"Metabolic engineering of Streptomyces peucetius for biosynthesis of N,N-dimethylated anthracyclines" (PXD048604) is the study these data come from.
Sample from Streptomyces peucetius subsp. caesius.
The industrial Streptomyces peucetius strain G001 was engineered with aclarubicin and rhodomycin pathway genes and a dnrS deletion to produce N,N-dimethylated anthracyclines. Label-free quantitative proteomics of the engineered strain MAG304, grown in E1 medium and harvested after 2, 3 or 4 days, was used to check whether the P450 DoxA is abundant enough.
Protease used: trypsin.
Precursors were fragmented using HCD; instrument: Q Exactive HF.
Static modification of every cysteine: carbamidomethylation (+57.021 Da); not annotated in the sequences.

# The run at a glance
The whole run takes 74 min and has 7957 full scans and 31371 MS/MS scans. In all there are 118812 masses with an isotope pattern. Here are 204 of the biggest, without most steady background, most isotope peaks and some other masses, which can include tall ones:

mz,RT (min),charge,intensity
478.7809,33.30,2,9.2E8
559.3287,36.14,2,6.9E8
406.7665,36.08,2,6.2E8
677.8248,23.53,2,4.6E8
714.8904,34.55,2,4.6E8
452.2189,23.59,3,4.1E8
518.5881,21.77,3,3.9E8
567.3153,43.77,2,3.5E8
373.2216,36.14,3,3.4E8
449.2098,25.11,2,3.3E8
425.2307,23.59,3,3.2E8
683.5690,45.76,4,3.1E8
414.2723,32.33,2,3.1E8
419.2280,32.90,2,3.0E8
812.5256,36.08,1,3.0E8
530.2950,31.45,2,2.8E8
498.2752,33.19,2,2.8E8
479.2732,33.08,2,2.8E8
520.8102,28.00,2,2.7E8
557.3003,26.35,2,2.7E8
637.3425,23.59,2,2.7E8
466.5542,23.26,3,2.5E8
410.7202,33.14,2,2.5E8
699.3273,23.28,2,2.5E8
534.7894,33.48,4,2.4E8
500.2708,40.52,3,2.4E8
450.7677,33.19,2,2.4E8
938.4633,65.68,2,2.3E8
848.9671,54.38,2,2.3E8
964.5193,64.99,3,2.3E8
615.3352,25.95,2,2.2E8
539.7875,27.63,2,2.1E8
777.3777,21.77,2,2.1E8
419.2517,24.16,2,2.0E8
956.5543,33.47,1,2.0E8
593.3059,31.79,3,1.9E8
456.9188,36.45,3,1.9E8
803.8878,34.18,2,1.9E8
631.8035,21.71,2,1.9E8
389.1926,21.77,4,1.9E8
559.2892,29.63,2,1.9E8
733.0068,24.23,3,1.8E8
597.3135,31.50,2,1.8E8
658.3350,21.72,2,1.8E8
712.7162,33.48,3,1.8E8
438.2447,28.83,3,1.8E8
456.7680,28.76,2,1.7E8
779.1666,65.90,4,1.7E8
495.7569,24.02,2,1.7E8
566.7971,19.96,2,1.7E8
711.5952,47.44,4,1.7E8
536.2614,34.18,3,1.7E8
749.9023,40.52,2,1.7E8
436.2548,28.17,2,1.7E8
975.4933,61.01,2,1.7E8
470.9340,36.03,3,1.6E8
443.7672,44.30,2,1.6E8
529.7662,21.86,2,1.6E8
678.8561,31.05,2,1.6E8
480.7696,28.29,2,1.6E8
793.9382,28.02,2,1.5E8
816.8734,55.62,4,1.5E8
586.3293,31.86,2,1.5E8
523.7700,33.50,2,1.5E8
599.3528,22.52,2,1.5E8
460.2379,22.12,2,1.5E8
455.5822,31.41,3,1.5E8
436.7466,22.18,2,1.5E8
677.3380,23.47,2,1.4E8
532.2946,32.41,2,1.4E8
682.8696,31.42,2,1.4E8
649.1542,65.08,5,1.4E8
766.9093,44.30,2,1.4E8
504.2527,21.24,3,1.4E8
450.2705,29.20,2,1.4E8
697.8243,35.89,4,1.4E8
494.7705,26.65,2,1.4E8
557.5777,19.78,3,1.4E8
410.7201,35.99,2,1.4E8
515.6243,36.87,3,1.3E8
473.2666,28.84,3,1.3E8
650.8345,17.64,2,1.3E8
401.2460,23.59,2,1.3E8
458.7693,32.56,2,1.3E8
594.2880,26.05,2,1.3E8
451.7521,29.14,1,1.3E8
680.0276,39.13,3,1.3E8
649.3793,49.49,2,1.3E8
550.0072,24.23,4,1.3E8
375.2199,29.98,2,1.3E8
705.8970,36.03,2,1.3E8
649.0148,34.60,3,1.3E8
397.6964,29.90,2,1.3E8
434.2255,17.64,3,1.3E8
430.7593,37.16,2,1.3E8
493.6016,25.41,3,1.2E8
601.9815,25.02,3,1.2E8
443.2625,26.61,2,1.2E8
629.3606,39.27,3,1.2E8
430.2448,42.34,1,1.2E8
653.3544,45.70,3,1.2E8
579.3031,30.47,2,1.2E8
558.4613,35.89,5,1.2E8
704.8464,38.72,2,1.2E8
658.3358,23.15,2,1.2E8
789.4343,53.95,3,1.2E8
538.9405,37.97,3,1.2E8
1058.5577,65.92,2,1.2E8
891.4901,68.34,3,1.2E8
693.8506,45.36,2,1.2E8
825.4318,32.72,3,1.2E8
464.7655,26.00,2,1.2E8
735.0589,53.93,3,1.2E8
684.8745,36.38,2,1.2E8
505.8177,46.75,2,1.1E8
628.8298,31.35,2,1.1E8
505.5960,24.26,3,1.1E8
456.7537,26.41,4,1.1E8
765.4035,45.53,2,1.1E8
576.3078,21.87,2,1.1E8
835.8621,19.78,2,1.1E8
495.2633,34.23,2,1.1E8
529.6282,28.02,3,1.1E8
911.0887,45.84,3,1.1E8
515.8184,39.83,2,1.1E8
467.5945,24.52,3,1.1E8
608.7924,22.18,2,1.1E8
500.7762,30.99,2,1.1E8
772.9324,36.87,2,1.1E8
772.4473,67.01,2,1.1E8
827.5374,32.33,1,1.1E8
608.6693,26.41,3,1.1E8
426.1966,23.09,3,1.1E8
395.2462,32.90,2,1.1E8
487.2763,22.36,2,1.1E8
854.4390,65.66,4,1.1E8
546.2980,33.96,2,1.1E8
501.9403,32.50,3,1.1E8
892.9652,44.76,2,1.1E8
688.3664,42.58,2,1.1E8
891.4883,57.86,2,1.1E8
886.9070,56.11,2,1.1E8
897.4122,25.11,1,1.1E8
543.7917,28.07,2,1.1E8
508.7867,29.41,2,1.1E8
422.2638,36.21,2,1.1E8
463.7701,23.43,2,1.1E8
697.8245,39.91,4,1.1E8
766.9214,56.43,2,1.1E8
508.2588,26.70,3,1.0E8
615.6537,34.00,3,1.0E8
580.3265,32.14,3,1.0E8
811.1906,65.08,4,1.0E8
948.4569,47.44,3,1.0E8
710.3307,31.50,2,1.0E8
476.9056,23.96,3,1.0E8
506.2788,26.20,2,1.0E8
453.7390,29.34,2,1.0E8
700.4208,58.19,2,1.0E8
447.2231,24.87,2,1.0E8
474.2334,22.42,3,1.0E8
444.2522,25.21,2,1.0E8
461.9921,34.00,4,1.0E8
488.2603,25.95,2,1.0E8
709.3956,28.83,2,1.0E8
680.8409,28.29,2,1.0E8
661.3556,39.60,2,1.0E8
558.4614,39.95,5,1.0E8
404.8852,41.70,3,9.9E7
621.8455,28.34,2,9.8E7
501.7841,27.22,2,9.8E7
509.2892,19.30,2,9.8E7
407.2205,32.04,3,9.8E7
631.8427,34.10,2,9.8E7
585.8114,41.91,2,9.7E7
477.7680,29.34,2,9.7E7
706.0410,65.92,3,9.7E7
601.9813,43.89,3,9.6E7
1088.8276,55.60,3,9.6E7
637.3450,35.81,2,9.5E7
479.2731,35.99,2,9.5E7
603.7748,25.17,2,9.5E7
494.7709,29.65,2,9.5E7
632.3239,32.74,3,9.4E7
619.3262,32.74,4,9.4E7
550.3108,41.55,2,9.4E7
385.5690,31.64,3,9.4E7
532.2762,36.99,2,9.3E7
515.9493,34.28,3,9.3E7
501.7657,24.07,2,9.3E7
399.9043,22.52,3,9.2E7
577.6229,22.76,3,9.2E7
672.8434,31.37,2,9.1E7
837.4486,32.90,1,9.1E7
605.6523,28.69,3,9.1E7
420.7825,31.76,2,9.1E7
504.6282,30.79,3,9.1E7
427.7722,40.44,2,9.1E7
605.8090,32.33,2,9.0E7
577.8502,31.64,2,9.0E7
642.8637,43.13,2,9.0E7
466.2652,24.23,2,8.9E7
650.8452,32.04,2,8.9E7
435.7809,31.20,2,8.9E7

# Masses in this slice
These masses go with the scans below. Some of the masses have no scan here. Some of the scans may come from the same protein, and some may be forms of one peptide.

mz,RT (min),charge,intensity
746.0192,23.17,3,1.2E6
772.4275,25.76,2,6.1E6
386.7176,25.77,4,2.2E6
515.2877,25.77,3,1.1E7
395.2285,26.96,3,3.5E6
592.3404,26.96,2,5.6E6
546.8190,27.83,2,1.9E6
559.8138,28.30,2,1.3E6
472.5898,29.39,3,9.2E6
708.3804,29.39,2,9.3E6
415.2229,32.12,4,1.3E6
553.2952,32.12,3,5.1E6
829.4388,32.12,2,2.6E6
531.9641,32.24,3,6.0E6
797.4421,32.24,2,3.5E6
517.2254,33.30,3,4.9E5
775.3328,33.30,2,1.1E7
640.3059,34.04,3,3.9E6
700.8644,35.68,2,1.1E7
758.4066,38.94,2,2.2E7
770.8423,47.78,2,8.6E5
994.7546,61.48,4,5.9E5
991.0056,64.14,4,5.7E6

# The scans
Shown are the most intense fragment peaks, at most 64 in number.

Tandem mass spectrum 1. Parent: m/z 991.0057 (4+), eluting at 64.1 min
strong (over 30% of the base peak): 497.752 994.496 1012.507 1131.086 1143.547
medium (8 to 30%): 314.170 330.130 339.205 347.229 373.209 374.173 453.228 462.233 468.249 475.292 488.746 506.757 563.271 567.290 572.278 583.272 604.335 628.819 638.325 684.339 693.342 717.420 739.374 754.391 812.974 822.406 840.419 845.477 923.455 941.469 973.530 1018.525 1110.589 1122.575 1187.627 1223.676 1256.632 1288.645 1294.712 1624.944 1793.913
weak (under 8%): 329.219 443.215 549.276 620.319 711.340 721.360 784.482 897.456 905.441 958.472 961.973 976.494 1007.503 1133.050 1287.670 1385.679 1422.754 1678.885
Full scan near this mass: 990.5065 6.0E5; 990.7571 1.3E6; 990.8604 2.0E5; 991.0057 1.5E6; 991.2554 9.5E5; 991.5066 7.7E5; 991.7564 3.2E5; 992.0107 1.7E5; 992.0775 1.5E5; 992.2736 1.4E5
Leading candidate: AGTHSIATTTAMLEAELPQLEDQQQALHQQLEQVTK picked at isotope +2
How sure: secure, 99%
Labelled peaks: 314.170 int. LEA, 329.219 y3-H2O+, 330.130 int. EAE, 339.205 int. LPQ, 347.229 y3+, 373.209 int. SIAT, 374.173 int. MLE, 443.215 int. LEAE, 462.233 b10-H2O++, 468.249 int. ELPQ, 475.292 y4+, 497.752 b11-H2O++, 506.757 b11++, 549.276 b6-H2O+, 563.271 b12-H2O++, 567.290 b6+, 572.278 b12++, 583.272 int. PQLED, 604.335 y5+, 620.319 b7-H2O+, 628.819 b13++, 638.325 b7+, 684.339 b14-H2O++, 693.342 b14++, 717.420 y6+, 721.360 b8-H2O+, 739.374 b8+, 754.391 y19+++, 822.406 b9-H2O+, 840.419 b9+, 845.477 y7+, 897.456 y15++, 923.455 b10-H2O+, 941.469 b10+, 961.973 y16++, 973.530 y8+, 994.496 b11-H2O+, 1012.507 b11+, 1018.525 y17++, 1110.589 y9+, 1122.575 y19-NH3++, 1131.086 y19++, 1143.547 b12+, 1187.627 y20++, 1223.676 y10+, 1256.632 b13+, 1287.670 y22++, 1294.712 y11+, 1385.679 b14+, 1678.885 y14+, 1793.913 y15+

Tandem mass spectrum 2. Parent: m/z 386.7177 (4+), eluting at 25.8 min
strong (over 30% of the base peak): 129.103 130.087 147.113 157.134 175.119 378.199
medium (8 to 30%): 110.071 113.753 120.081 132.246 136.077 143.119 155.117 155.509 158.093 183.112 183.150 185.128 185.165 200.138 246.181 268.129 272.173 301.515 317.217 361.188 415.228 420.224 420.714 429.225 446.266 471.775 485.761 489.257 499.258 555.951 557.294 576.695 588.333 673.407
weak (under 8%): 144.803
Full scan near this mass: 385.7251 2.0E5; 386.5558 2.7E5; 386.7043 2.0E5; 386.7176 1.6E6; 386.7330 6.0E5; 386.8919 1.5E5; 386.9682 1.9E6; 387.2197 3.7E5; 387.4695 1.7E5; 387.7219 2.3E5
Leading candidate: KAGVDRETIQEAVK
How sure: secure, 99%
From: Alkyl hydroperoxide reductase AhpD (ahpD, A0ABY6IEJ6)
Labelled peaks: 129.103 y1-H2O+, 130.087 y1-NH3+, 147.113 y1+, 183.112 b2-NH3+, 200.138 b2+, 246.181 y2+, 317.217 y3+, 420.224 b8-H2O++, 420.714 b8-NH3++, 429.225 b8++, 446.266 y4+, 485.761 b9++, 557.294 y5-NH3+

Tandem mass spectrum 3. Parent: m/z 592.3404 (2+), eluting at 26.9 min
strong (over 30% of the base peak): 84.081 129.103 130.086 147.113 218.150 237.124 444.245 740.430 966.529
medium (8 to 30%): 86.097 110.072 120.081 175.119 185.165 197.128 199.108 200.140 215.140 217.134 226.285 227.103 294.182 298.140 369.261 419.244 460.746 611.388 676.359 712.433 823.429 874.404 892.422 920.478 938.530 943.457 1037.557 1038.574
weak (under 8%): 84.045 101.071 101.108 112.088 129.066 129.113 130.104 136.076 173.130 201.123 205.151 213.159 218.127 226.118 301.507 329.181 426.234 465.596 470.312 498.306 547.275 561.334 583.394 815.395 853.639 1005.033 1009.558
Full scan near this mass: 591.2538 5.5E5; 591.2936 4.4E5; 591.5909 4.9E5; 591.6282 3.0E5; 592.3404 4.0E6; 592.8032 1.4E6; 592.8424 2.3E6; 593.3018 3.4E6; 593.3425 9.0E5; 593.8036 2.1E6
Leading candidate: VLRELEPEAK
How sure: secure, 99%
From: Alkyl hydroperoxide reductase AhpD (ahpD, A0ABY6IEJ6)
Labelled peaks: 84.045 imm E-H2O, 84.081 imm K-NH3, 86.097 imm L/I, 101.108 imm K, 112.088 imm R-NH3, 129.103 y1-H2O+, 129.113 imm R, 130.086 y1-NH3+, 130.104 y1-H2O+ iso1, 147.113 y1+, 185.165 a2+, 199.108 int. EP-CO, 200.140 y2-H2O+, 201.123 y2-NH3+, 213.159 b2+, 218.150 y2+, 227.103 int. EP, 298.140 int. PEA, 329.181 y3-H2O+, 369.261 b3+, 419.244 b7++, 426.234 y4-H2O+, 444.245 y4+, 470.312 a4+, 498.306 b4+, 583.394 a5+, 611.388 b5+, 712.433 a6+, 740.430 b6+, 938.530 a8+, 966.529 b8+, 1037.557 b9+
Looks chimeric with: TYPFDTNKAK/2 at m/z 592.80, with 561.334 y5+, 676.359 y6+, 823.429 y7+, 920.478 y8+

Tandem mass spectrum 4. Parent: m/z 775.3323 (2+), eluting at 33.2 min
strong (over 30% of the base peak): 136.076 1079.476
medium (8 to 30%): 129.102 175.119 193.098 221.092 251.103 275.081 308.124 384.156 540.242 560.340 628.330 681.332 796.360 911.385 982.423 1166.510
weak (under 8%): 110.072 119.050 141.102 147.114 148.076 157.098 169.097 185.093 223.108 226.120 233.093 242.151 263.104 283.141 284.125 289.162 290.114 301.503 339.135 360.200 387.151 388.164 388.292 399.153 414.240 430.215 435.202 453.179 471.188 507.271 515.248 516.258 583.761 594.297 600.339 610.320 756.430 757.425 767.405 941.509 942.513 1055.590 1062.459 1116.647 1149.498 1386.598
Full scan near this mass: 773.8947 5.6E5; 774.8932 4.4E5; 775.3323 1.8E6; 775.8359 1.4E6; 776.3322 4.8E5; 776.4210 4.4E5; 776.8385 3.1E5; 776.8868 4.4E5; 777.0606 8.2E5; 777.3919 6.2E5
Leading candidate: YGYSPADDSSFANR
How sure: secure, 99%
From: L-lysine N6-monooxygenase MbtG (OGH68_30805, A0ABY6IHN3)
Labelled peaks: 136.076 imm Y, 141.102 int. PA-CO, 157.098 int. SP-CO, 169.097 int. PA, 175.119 y1+, 185.093 int. SP, 193.098 a2+, 221.092 b2+, 223.108 int. YS-CO, 233.093 int. YS-H2O, 251.103 int. YS, 284.125 int. PAD, 289.162 y2+, 290.114 int. GYS-H2O, 308.124 int. GYS, 360.200 y3+, 384.156 b3+, 399.153 int. PADD, 453.179 b4-H2O+, 471.188 b4+, 507.271 y4+, 540.242 y10++, 583.761 y11++, 594.297 y5+, 681.332 y6+, 796.360 y7+, 911.385 y8+, 982.423 y9+, 1062.459 y10-NH3+, 1079.476 y10+, 1166.510 y11+, 1386.598 y13+

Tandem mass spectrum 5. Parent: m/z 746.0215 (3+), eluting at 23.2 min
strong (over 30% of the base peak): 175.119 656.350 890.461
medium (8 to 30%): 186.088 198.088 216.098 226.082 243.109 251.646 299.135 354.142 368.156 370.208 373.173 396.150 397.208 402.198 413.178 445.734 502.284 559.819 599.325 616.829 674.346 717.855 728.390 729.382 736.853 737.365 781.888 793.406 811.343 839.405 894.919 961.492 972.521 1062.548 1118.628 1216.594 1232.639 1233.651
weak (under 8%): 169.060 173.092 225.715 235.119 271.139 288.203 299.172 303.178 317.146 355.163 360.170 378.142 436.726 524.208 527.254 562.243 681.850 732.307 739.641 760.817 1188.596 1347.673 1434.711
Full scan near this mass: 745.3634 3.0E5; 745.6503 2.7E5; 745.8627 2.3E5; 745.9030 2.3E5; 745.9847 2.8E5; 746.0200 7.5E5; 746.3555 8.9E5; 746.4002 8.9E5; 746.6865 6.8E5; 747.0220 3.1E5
Leading candidate: GSATNQDGASN(deam)GLTAPHGPAQQR
How sure: secure, 99%
From: Polyketide synthase (C4TAQ7)
Labelled peaks: 173.092 int. AT, 175.119 y1+, 198.088 b3-H2O+, 216.098 b3+, 235.119 int. PH, 243.109 int. NQ, 299.135 b4-H2O+, 303.178 y2+, 317.146 b4+, 373.173 int. SN(deam)GL, 397.208 y7++, 413.178 b5-H2O+, 445.734 y8++, 599.325 y5+, 616.829 y12++, 656.350 y6+, 674.346 y13++, 717.855 y14++, 781.888 y16++, 793.406 y7+, 839.405 y17++, 890.461 y8+, 894.919 y18-NH3++, 961.492 y9+, 1062.548 y10+, 1232.639 y12+, 1233.651 y12+ iso1, 1347.673 y13+, 1434.711 y14+

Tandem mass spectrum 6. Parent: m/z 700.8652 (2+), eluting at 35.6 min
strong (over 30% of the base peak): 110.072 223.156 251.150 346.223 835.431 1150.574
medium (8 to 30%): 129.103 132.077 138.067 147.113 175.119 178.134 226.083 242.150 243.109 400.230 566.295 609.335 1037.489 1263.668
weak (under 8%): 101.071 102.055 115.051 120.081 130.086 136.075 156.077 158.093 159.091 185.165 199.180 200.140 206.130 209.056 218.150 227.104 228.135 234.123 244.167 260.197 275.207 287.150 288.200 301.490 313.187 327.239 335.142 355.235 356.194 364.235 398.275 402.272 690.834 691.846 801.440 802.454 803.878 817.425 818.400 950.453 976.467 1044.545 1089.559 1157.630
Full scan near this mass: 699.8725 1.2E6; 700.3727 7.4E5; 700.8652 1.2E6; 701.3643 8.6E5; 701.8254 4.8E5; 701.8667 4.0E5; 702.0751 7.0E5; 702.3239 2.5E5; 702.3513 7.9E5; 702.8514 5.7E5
Leading candidate: HLLSDPEYGTLR
How sure: secure, 99%
From: Alkyl hydroperoxide reductase AhpD (ahpD, A0ABY6IEJ6)
Labelled peaks: 102.055 imm E, 110.072 imm H, 136.075 imm Y, 158.093 y1-NH3+, 175.119 y1+, 223.156 a2+, 227.104 int. PE, 251.150 b2+, 288.200 y2+, 346.223 b3-H2O+, 364.235 b3+, 566.295 b5+, 609.335 y5+, 817.425 y7-H2O+, 818.400 y7-NH3+, 835.431 y7+, 950.453 y8+, 1037.489 y9+, 1150.574 y10+, 1263.668 y11+

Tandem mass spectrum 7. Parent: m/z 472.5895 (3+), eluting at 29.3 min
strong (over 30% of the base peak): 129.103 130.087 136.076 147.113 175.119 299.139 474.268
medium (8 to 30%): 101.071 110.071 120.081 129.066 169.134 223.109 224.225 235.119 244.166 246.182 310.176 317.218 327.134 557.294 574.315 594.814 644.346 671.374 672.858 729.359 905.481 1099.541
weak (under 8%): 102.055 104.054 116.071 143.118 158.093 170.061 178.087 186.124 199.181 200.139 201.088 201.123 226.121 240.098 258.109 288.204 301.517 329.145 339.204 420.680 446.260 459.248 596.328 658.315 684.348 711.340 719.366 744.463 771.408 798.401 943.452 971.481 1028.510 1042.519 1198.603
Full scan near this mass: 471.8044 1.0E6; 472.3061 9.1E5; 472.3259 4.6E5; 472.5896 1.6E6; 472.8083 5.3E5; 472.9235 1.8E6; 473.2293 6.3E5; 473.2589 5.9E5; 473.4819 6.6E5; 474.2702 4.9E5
Compared with scan 2, this peptide measures about 128.10 Da lighter. Recurring here: scan 2's y1+, y2+, y3+ and y4+.
Leading candidate: AGVDRETIQEAVK
How sure: secure, 99%
From: Alkyl hydroperoxide reductase AhpD (ahpD, A0ABY6IEJ6)
Labelled peaks: 101.071 a2+, 102.055 imm E, 129.066 b2+, 129.103 y1-H2O+, 130.087 y1-NH3+, 147.113 y1+, 200.139 a3+, 246.182 y2+, 317.218 y3+, 329.145 int. QEA, 446.260 y4+, 459.248 y8++, 557.294 y5-NH3+, 574.315 y5+, 594.814 y10++, 644.346 y11++, 672.858 y12++, 711.340 b7-H2O+, 729.359 b7+, 1099.541 b10+

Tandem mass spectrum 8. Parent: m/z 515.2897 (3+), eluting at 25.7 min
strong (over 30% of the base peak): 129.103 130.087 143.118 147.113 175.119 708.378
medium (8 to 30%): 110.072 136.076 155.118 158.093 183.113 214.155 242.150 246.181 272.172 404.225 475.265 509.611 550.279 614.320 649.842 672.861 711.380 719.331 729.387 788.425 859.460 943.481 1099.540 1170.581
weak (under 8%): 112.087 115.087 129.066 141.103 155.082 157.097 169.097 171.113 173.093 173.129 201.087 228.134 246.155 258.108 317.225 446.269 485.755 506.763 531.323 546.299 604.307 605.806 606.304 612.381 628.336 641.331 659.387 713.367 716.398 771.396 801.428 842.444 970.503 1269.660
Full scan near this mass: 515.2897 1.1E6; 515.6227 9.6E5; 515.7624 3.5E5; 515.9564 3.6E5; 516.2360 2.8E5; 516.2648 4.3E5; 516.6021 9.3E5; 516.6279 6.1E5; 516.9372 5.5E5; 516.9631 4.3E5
Against scan 7, the neutral mass is about 128.10 Da heavier. Shared peaks include that scan's y1+, y2+ and y12++.
Leading candidate: KAGVDRETIQEAVK
How sure: probable, 90%
From: Alkyl hydroperoxide reductase AhpD (ahpD, A0ABY6IEJ6)
Labelled peaks: 112.087 imm R-NH3, 129.103 y1-H2O+, 130.087 y1-NH3+, 147.113 y1+, 183.113 b2-NH3+, 228.134 int. AGV, 246.181 y2+, 509.611 precursor-NH3+++, 605.806 b11-NH3++, 606.304 b11-NH3++ iso1, 614.320 b11++, 641.331 b12-NH3++, 649.842 b12++, 672.861 y12++, 708.378 y13++

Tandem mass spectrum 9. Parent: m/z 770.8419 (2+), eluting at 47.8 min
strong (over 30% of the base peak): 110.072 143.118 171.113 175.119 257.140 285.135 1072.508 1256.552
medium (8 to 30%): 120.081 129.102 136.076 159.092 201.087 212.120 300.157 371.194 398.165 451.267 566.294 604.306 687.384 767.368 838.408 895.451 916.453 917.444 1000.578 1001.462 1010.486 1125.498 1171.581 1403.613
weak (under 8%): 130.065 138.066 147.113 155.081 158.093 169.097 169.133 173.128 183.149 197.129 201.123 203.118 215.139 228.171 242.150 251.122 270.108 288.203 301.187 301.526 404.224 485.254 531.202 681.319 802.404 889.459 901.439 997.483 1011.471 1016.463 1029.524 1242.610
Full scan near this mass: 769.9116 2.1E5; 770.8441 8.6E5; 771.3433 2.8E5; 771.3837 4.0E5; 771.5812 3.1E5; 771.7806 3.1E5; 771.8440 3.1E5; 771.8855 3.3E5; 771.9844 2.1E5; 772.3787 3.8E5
Leading candidate: HFMDDTIDDYIR
How sure: secure, 99%
Labelled peaks: 110.072 imm H, 120.081 imm F, 136.076 imm Y, 158.093 y1-NH3+, 175.119 y1+, 197.129 int. TI-H2O, 215.139 int. TI, 257.140 a2+, 285.135 b2+, 288.203 y2+, 398.165 b3-H2O+, 451.267 y3+, 531.202 b4+, 566.294 y4+, 681.319 y5+, 895.451 y7+, 1010.486 y8+, 1125.498 y9+, 1256.552 y10+, 1403.613 y11+
Looks chimeric with: GLEAVAYAYAEQTR/2 at m/z 771.38, with 171.113 b2+, 300.157 b3+, 371.194 b4+, 404.224 y3+, 604.306 y5+, 767.368 y6+, 838.408 y7+, 1072.508 y9+, 1171.581 y10+, 1242.610 y11+

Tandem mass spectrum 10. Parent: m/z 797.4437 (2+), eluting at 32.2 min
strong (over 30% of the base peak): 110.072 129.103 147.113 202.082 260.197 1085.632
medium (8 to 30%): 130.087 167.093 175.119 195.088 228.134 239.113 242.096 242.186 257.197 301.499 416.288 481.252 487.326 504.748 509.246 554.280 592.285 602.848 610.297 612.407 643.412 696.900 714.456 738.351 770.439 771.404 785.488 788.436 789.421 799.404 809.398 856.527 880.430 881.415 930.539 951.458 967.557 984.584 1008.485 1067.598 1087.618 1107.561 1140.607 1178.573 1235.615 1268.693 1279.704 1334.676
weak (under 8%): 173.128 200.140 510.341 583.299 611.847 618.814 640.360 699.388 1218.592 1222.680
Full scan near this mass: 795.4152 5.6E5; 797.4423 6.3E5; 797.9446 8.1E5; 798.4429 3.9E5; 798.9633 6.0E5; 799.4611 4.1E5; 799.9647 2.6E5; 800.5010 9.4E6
Leading candidate: SNIGHTQAAAGVAGVIK
How sure: secure, 99%
From: Polyketide synthase (C4TAQ7)
Labelled peaks: 110.072 imm H, 129.103 y1-H2O+, 130.087 y1-NH3+, 147.113 y1+, 167.093 int. GH-CO, 195.088 int. GH, 200.140 int. NI-CO, 202.082 b2+, 228.134 int. NI, 239.113 int. HT, 242.186 y2-H2O+, 260.197 y2+, 416.288 y4+, 481.252 a5+, 487.326 y5+, 504.748 b11++, 509.246 b5+, 554.280 b12++, 592.285 b6-H2O+, 602.848 y13-H2O++, 610.297 b6+, 611.847 y13++, 640.360 y14++, 643.412 y7+, 696.900 y15++, 714.456 y8+, 738.351 b7+, 785.488 y9+, 788.436 precursor-H2O++, 809.398 b8+, 856.527 y10+, 880.430 b9+, 951.458 b10+, 967.557 y11-NH3+, 984.584 y11+, 1008.485 b11+, 1085.632 y12+, 1107.561 b12+, 1218.592 b14-NH3+, 1222.680 y13+, 1235.615 b14+, 1279.704 y14+, 1334.676 b15+

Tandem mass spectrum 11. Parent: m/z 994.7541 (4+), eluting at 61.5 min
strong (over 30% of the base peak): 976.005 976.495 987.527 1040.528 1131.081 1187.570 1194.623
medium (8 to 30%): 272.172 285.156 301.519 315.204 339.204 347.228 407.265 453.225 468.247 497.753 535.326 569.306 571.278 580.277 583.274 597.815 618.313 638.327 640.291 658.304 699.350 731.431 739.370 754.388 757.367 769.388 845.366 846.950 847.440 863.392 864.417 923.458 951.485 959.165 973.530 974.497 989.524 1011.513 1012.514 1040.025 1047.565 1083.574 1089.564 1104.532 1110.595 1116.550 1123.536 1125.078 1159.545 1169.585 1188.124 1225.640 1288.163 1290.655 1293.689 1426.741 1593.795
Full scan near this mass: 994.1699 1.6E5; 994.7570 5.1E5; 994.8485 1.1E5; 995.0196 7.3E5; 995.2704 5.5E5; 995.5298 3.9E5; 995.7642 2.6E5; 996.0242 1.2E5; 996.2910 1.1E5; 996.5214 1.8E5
Leading candidate: AGTHSIATTTAM(ox)LEAELPQLEDQQQALHQQLEQVTK picked at isotope +1
How sure: uncertain, 60%
Labelled peaks: 339.204 int. LPQ, 347.228 y3+, 468.247 int. ELPQ, 497.753 b11-H2O++, 571.278 b12-H2O++, 580.277 b12++, 583.274 int. PQLED, 638.327 b7+, 739.370 b8+, 754.388 y19+++, 923.458 b10-H2O+, 973.530 y8+, 1012.514 b11+, 1110.595 y9+, 1131.081 y19++, 1159.545 b12+

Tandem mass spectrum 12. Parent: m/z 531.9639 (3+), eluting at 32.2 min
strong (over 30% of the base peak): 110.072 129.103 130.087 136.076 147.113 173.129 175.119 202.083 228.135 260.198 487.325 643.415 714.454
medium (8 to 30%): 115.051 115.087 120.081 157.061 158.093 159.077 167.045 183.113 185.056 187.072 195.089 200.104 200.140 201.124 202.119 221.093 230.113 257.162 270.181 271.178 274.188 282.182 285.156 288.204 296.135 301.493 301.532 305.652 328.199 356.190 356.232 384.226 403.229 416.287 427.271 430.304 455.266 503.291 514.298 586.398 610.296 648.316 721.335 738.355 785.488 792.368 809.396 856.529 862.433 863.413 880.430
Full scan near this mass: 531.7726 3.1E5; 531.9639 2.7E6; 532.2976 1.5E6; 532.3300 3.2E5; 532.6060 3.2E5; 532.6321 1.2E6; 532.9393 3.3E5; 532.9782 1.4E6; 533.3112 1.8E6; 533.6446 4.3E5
Same neutral mass as scan 10, in a different charge state and at about the same time. Recurring here: scan 10's y1+, y2+, y4+, y5+, y7+, y8+, y9+ and y10+.
Leading candidate: SNIGHTQAAAGVAGVIK
How sure: secure, 99%
From: Polyketide synthase (C4TAQ7)
Labelled peaks: 110.072 imm H, 129.103 y1-H2O+, 130.087 y1-NH3+, 147.113 y1+, 185.056 b2-NH3+, 195.089 int. GH, 200.104 int. QA, 200.140 int. NI-CO, 202.083 b2+, 202.119 int. TQ-CO, 228.135 int. NI, 230.113 int. TQ, 260.198 y2+, 270.181 int. GVI, 285.156 int. NIG, 296.135 int. GHT, 305.652 b6++, 416.287 y4+, 487.325 y5+, 586.398 y6+, 610.296 b6+, 643.415 y7+, 714.454 y8+, 721.335 b7-NH3+, 738.355 b7+, 785.488 y9+, 792.368 b8-NH3+, 809.396 b8+, 856.529 y10+, 880.430 b9+

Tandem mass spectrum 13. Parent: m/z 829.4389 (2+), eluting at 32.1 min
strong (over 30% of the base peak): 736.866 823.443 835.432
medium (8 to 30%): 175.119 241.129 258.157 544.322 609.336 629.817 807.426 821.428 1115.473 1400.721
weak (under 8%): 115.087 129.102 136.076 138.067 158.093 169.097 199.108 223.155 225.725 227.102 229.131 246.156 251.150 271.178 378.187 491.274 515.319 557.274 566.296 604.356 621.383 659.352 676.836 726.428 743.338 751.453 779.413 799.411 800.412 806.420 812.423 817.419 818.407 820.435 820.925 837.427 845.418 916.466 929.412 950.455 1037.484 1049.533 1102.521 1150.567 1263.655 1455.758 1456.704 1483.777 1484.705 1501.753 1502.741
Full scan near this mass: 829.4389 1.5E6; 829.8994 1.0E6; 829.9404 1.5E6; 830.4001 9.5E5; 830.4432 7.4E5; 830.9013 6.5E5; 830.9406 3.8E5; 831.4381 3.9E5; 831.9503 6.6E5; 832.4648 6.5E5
Against scan 6, this peptide measures about 257.15 Da heavier. Shared peaks include scan 6's y1+, y5+, y7+, y8+, y9+, y10+ and y11+. Moved by the same mass: scan 6's b3+ to 621.383 (b5+ here), b5+ to 823.443 (b7+ here).
Leading candidate: TRHLLSDPEYGTLR
How sure: secure, 99%
From: Alkyl hydroperoxide reductase AhpD (ahpD, A0ABY6IEJ6)
Labelled peaks: 136.076 imm Y, 158.093 y1-NH3+, 175.119 y1+, 199.108 int. PE-CO, 223.155 int. HL-CO, 227.102 int. PE, 241.129 b2-NH3+, 251.150 int. HL, 258.157 b2+, 271.178 y2-NH3+, 378.187 b3-NH3+, 491.274 b4-NH3+, 604.356 b5-NH3+, 609.336 y5+, 621.383 b5+, 676.836 b12-H2O++, 806.420 b7-NH3+, 817.419 y7-H2O+, 818.407 y7-NH3+, 820.435 precursor-H2O++, 820.925 precursor-NH3++, 821.428 precursor-NH3++ iso1, 823.443 b7+, 835.432 y7+, 950.455 y8+, 1037.484 y9+, 1049.533 b9+, 1150.567 y10+, 1263.655 y11+, 1400.721 y12+
Looks chimeric with: ADVDRGEAWDQAVAR/2 at m/z 829.90, with 246.156 y2+, 544.322 y5+, 659.352 y6+, 916.466 y8+, 1102.521 y10+, 1115.473 b10+

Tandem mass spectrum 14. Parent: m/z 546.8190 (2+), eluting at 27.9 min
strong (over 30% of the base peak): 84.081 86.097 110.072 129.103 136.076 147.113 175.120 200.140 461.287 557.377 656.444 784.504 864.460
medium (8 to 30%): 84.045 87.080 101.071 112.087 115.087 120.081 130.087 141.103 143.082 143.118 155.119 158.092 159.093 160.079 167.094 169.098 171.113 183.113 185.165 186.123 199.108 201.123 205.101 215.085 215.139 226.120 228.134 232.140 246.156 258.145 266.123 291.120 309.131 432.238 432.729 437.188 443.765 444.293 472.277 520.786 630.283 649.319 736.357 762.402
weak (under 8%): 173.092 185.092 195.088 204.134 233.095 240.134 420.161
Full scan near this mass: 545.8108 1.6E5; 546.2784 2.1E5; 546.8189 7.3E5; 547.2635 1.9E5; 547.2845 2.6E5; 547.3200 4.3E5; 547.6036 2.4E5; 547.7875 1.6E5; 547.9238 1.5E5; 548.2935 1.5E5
Leading candidate: NGHQVLAVVR
How sure: secure, 99%
From: Polyketide synthase (C4TAQ7)
Labelled peaks: 84.045 imm Q-NH3, 86.097 imm L/I, 101.071 imm Q, 110.072 imm H, 112.087 imm R-NH3, 158.092 y1-NH3+, 175.120 y1+, 291.120 b3-H2O+, 309.131 b3+, 420.161 b4-NH3+, 437.188 b4+, 444.293 y4+, 461.287 y8++, 557.377 y5+, 656.444 y6+, 784.504 y7+

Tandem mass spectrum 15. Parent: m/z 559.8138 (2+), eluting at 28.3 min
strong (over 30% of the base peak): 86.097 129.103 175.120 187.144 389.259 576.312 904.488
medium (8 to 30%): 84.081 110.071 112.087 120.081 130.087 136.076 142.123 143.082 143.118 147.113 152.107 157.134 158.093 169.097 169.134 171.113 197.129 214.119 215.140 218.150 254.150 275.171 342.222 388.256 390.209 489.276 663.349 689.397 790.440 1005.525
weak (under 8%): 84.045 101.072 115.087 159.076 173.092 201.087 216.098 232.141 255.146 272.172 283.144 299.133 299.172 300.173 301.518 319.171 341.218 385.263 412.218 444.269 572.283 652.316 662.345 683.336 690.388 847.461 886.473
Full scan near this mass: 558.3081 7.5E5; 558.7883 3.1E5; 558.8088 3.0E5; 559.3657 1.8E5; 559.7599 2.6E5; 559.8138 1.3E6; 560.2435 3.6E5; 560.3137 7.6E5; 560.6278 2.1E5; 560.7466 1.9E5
Leading candidate: LTGGTISVASGR
How sure: secure, 99%
From: Polyketide synthase (C4TAQ7)
Labelled peaks: 86.097 imm L/I, 112.087 imm R-NH3, 143.118 int. VA-CO, 158.093 y1-NH3+, 159.076 int. TG, 171.113 int. VA, 175.120 y1+, 187.144 a2+, 197.129 b2-H2O+, 215.140 b2+, 216.098 int. TGG, 232.141 y2+, 254.150 b3-H2O+, 319.171 y3+, 390.209 y4+, 412.218 b5-H2O+, 489.276 y5+, 576.312 y6+, 689.397 y7+, 790.440 y8+, 847.461 y9+, 886.473 y10-H2O+, 904.488 y10+, 1005.525 y11+

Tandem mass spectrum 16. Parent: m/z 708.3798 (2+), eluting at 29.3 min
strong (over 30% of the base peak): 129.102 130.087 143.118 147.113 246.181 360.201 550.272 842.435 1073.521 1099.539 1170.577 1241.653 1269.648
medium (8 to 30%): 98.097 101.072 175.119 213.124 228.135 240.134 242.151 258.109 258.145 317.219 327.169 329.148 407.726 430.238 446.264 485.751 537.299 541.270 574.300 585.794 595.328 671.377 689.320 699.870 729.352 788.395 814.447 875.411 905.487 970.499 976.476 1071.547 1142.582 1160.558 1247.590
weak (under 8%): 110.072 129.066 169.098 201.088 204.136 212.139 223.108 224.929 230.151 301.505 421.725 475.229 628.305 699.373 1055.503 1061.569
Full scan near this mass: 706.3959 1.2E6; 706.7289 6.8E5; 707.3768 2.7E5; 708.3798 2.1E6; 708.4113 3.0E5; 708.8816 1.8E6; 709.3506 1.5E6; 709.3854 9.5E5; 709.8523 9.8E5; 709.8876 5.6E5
The same neutral mass as scan 7, at another charge and at about the same time. Recurring here: that scan's b2+, b7+, b10+, y1+, y2+, y3+ and y4+.
Leading candidate: AGVDRETIQEAVK
How sure: secure, 99%
From: Alkyl hydroperoxide reductase AhpD (ahpD, A0ABY6IEJ6)
Labelled peaks: 101.072 a2+, 129.066 b2+, 129.102 y1-H2O+, 130.087 y1-NH3+, 147.113 y1+, 201.088 int. EA, 228.135 b3+, 242.151 int. IQ, 246.181 y2+, 258.109 int. QE, 317.219 y3+, 329.148 int. QEA, 421.725 b8++, 446.264 y4+, 485.751 b9++, 537.299 y9++, 541.270 b10-H2O++, 550.272 b10++, 585.794 b11++, 628.305 b6+, 699.373 precursor-H2O++, 699.870 precursor-NH3++, 729.352 b7+, 814.447 a8+, 842.435 b8+, 970.499 b9+, 1071.547 a10+, 1099.539 b10+, 1142.582 a11+, 1170.577 b11+, 1241.653 a12+, 1269.648 b12+

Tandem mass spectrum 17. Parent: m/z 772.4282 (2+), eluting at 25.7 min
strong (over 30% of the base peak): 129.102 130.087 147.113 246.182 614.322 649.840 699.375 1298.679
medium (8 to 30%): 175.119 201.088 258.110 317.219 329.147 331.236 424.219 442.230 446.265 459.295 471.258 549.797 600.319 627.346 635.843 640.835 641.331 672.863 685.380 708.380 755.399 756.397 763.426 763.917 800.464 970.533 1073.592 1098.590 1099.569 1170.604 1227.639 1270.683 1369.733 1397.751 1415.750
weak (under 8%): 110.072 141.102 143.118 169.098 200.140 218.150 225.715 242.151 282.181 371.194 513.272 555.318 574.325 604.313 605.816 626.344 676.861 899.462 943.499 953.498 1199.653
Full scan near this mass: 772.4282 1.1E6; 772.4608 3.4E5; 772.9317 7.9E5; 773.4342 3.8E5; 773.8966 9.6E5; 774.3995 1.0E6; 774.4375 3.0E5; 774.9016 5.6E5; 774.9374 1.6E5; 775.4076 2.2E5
Same neutral mass as scan 2, at another charge and at about the same time. Recurring here: that scan's b2+, y1+, y2+, y3+ and y4+.
Leading candidate: KAGVDRETIQEAVK
How sure: secure, 99%
From: Alkyl hydroperoxide reductase AhpD (ahpD, A0ABY6IEJ6)
Labelled peaks: 129.102 y1-H2O+, 130.087 y1-NH3+, 147.113 y1+, 200.140 b2+, 201.088 int. EA, 242.151 int. IQ, 246.182 y2+, 258.110 int. QE, 317.219 y3+, 329.147 int. QEA, 371.194 int. IQE, 442.230 int. IQEA, 446.265 y4+, 471.258 b5+, 549.797 b10++, 574.325 y5+, 605.816 b11-NH3++, 614.322 b11++, 635.843 y11-NH3++, 640.835 b12-H2O++, 641.331 b12-NH3++, 649.840 b12++, 672.863 y12++, 699.375 b13++, 708.380 y13++, 756.397 b7+, 763.426 precursor-H2O++, 763.917 precursor-NH3++, 953.498 b9-NH3+, 970.533 b9+, 1073.592 y9+, 1098.590 b10+, 1170.604 y10-H2O+, 1227.639 b11+, 1270.683 y11-NH3+, 1298.679 b12+, 1397.751 b13+, 1415.750 y13+

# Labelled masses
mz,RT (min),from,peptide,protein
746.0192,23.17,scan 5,GSATNQDGASN(deam)GLTAPHGPAQQR,Polyketide synthase (C4TAQ7)
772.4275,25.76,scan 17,KAGVDRETIQEAVK,ahpD
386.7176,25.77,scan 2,KAGVDRETIQEAVK,ahpD
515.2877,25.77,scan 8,KAGVDRETIQEAVK,ahpD
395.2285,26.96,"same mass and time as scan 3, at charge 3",VLRELEPEAK,ahpD
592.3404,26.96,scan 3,VLRELEPEAK,ahpD
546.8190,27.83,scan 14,NGHQVLAVVR,Polyketide synthase (C4TAQ7)
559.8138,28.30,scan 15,LTGGTISVASGR,Polyketide synthase (C4TAQ7)
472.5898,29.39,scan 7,AGVDRETIQEAVK,ahpD
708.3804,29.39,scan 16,AGVDRETIQEAVK,ahpD
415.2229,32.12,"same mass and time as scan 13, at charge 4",TRHLLSDPEYGTLR,ahpD
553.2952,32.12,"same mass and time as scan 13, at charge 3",TRHLLSDPEYGTLR,ahpD
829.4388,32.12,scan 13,TRHLLSDPEYGTLR,ahpD
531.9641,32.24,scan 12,SNIGHTQAAAGVAGVIK,Polyketide synthase (C4TAQ7)
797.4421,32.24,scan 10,SNIGHTQAAAGVAGVIK,Polyketide synthase (C4TAQ7)
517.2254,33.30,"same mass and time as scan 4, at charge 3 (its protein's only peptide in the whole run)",YGYSPADDSSFANR,L-lysine N6-monooxygenase MbtG (A0ABY6IHN3) (rests on one peptide)
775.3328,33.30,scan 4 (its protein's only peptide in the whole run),YGYSPADDSSFANR,L-lysine N6-monooxygenase MbtG (A0ABY6IHN3) (rests on one peptide)
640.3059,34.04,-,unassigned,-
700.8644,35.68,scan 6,HLLSDPEYGTLR,ahpD
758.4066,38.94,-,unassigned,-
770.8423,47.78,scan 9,HFMDDTIDDYIR,-
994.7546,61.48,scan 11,AGTHSIATTTAM(ox)LEAELPQLEDQQQALHQQLEQVTK picked at isotope +1 (uncertain),-
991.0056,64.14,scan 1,AGTHSIATTTAMLEAELPQLEDQQQALHQQLEQVTK picked at isotope +2,-

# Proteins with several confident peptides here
- Scans 2, 3, 6, 7, 8, 13, 16 and 17: 5 peptides of Alkyl hydroperoxide reductase AhpD (ahpD, A0ABY6IEJ6). These scans cover residues 51-60, 87-100 and 144-157 of its 177 residues.
- Scans 5, 10, 12, 14 and 15: 4 peptides of Polyketide synthase (C4TAQ7). These scans cover residues 101-112, 211-243 and 301-317 of its 366 residues.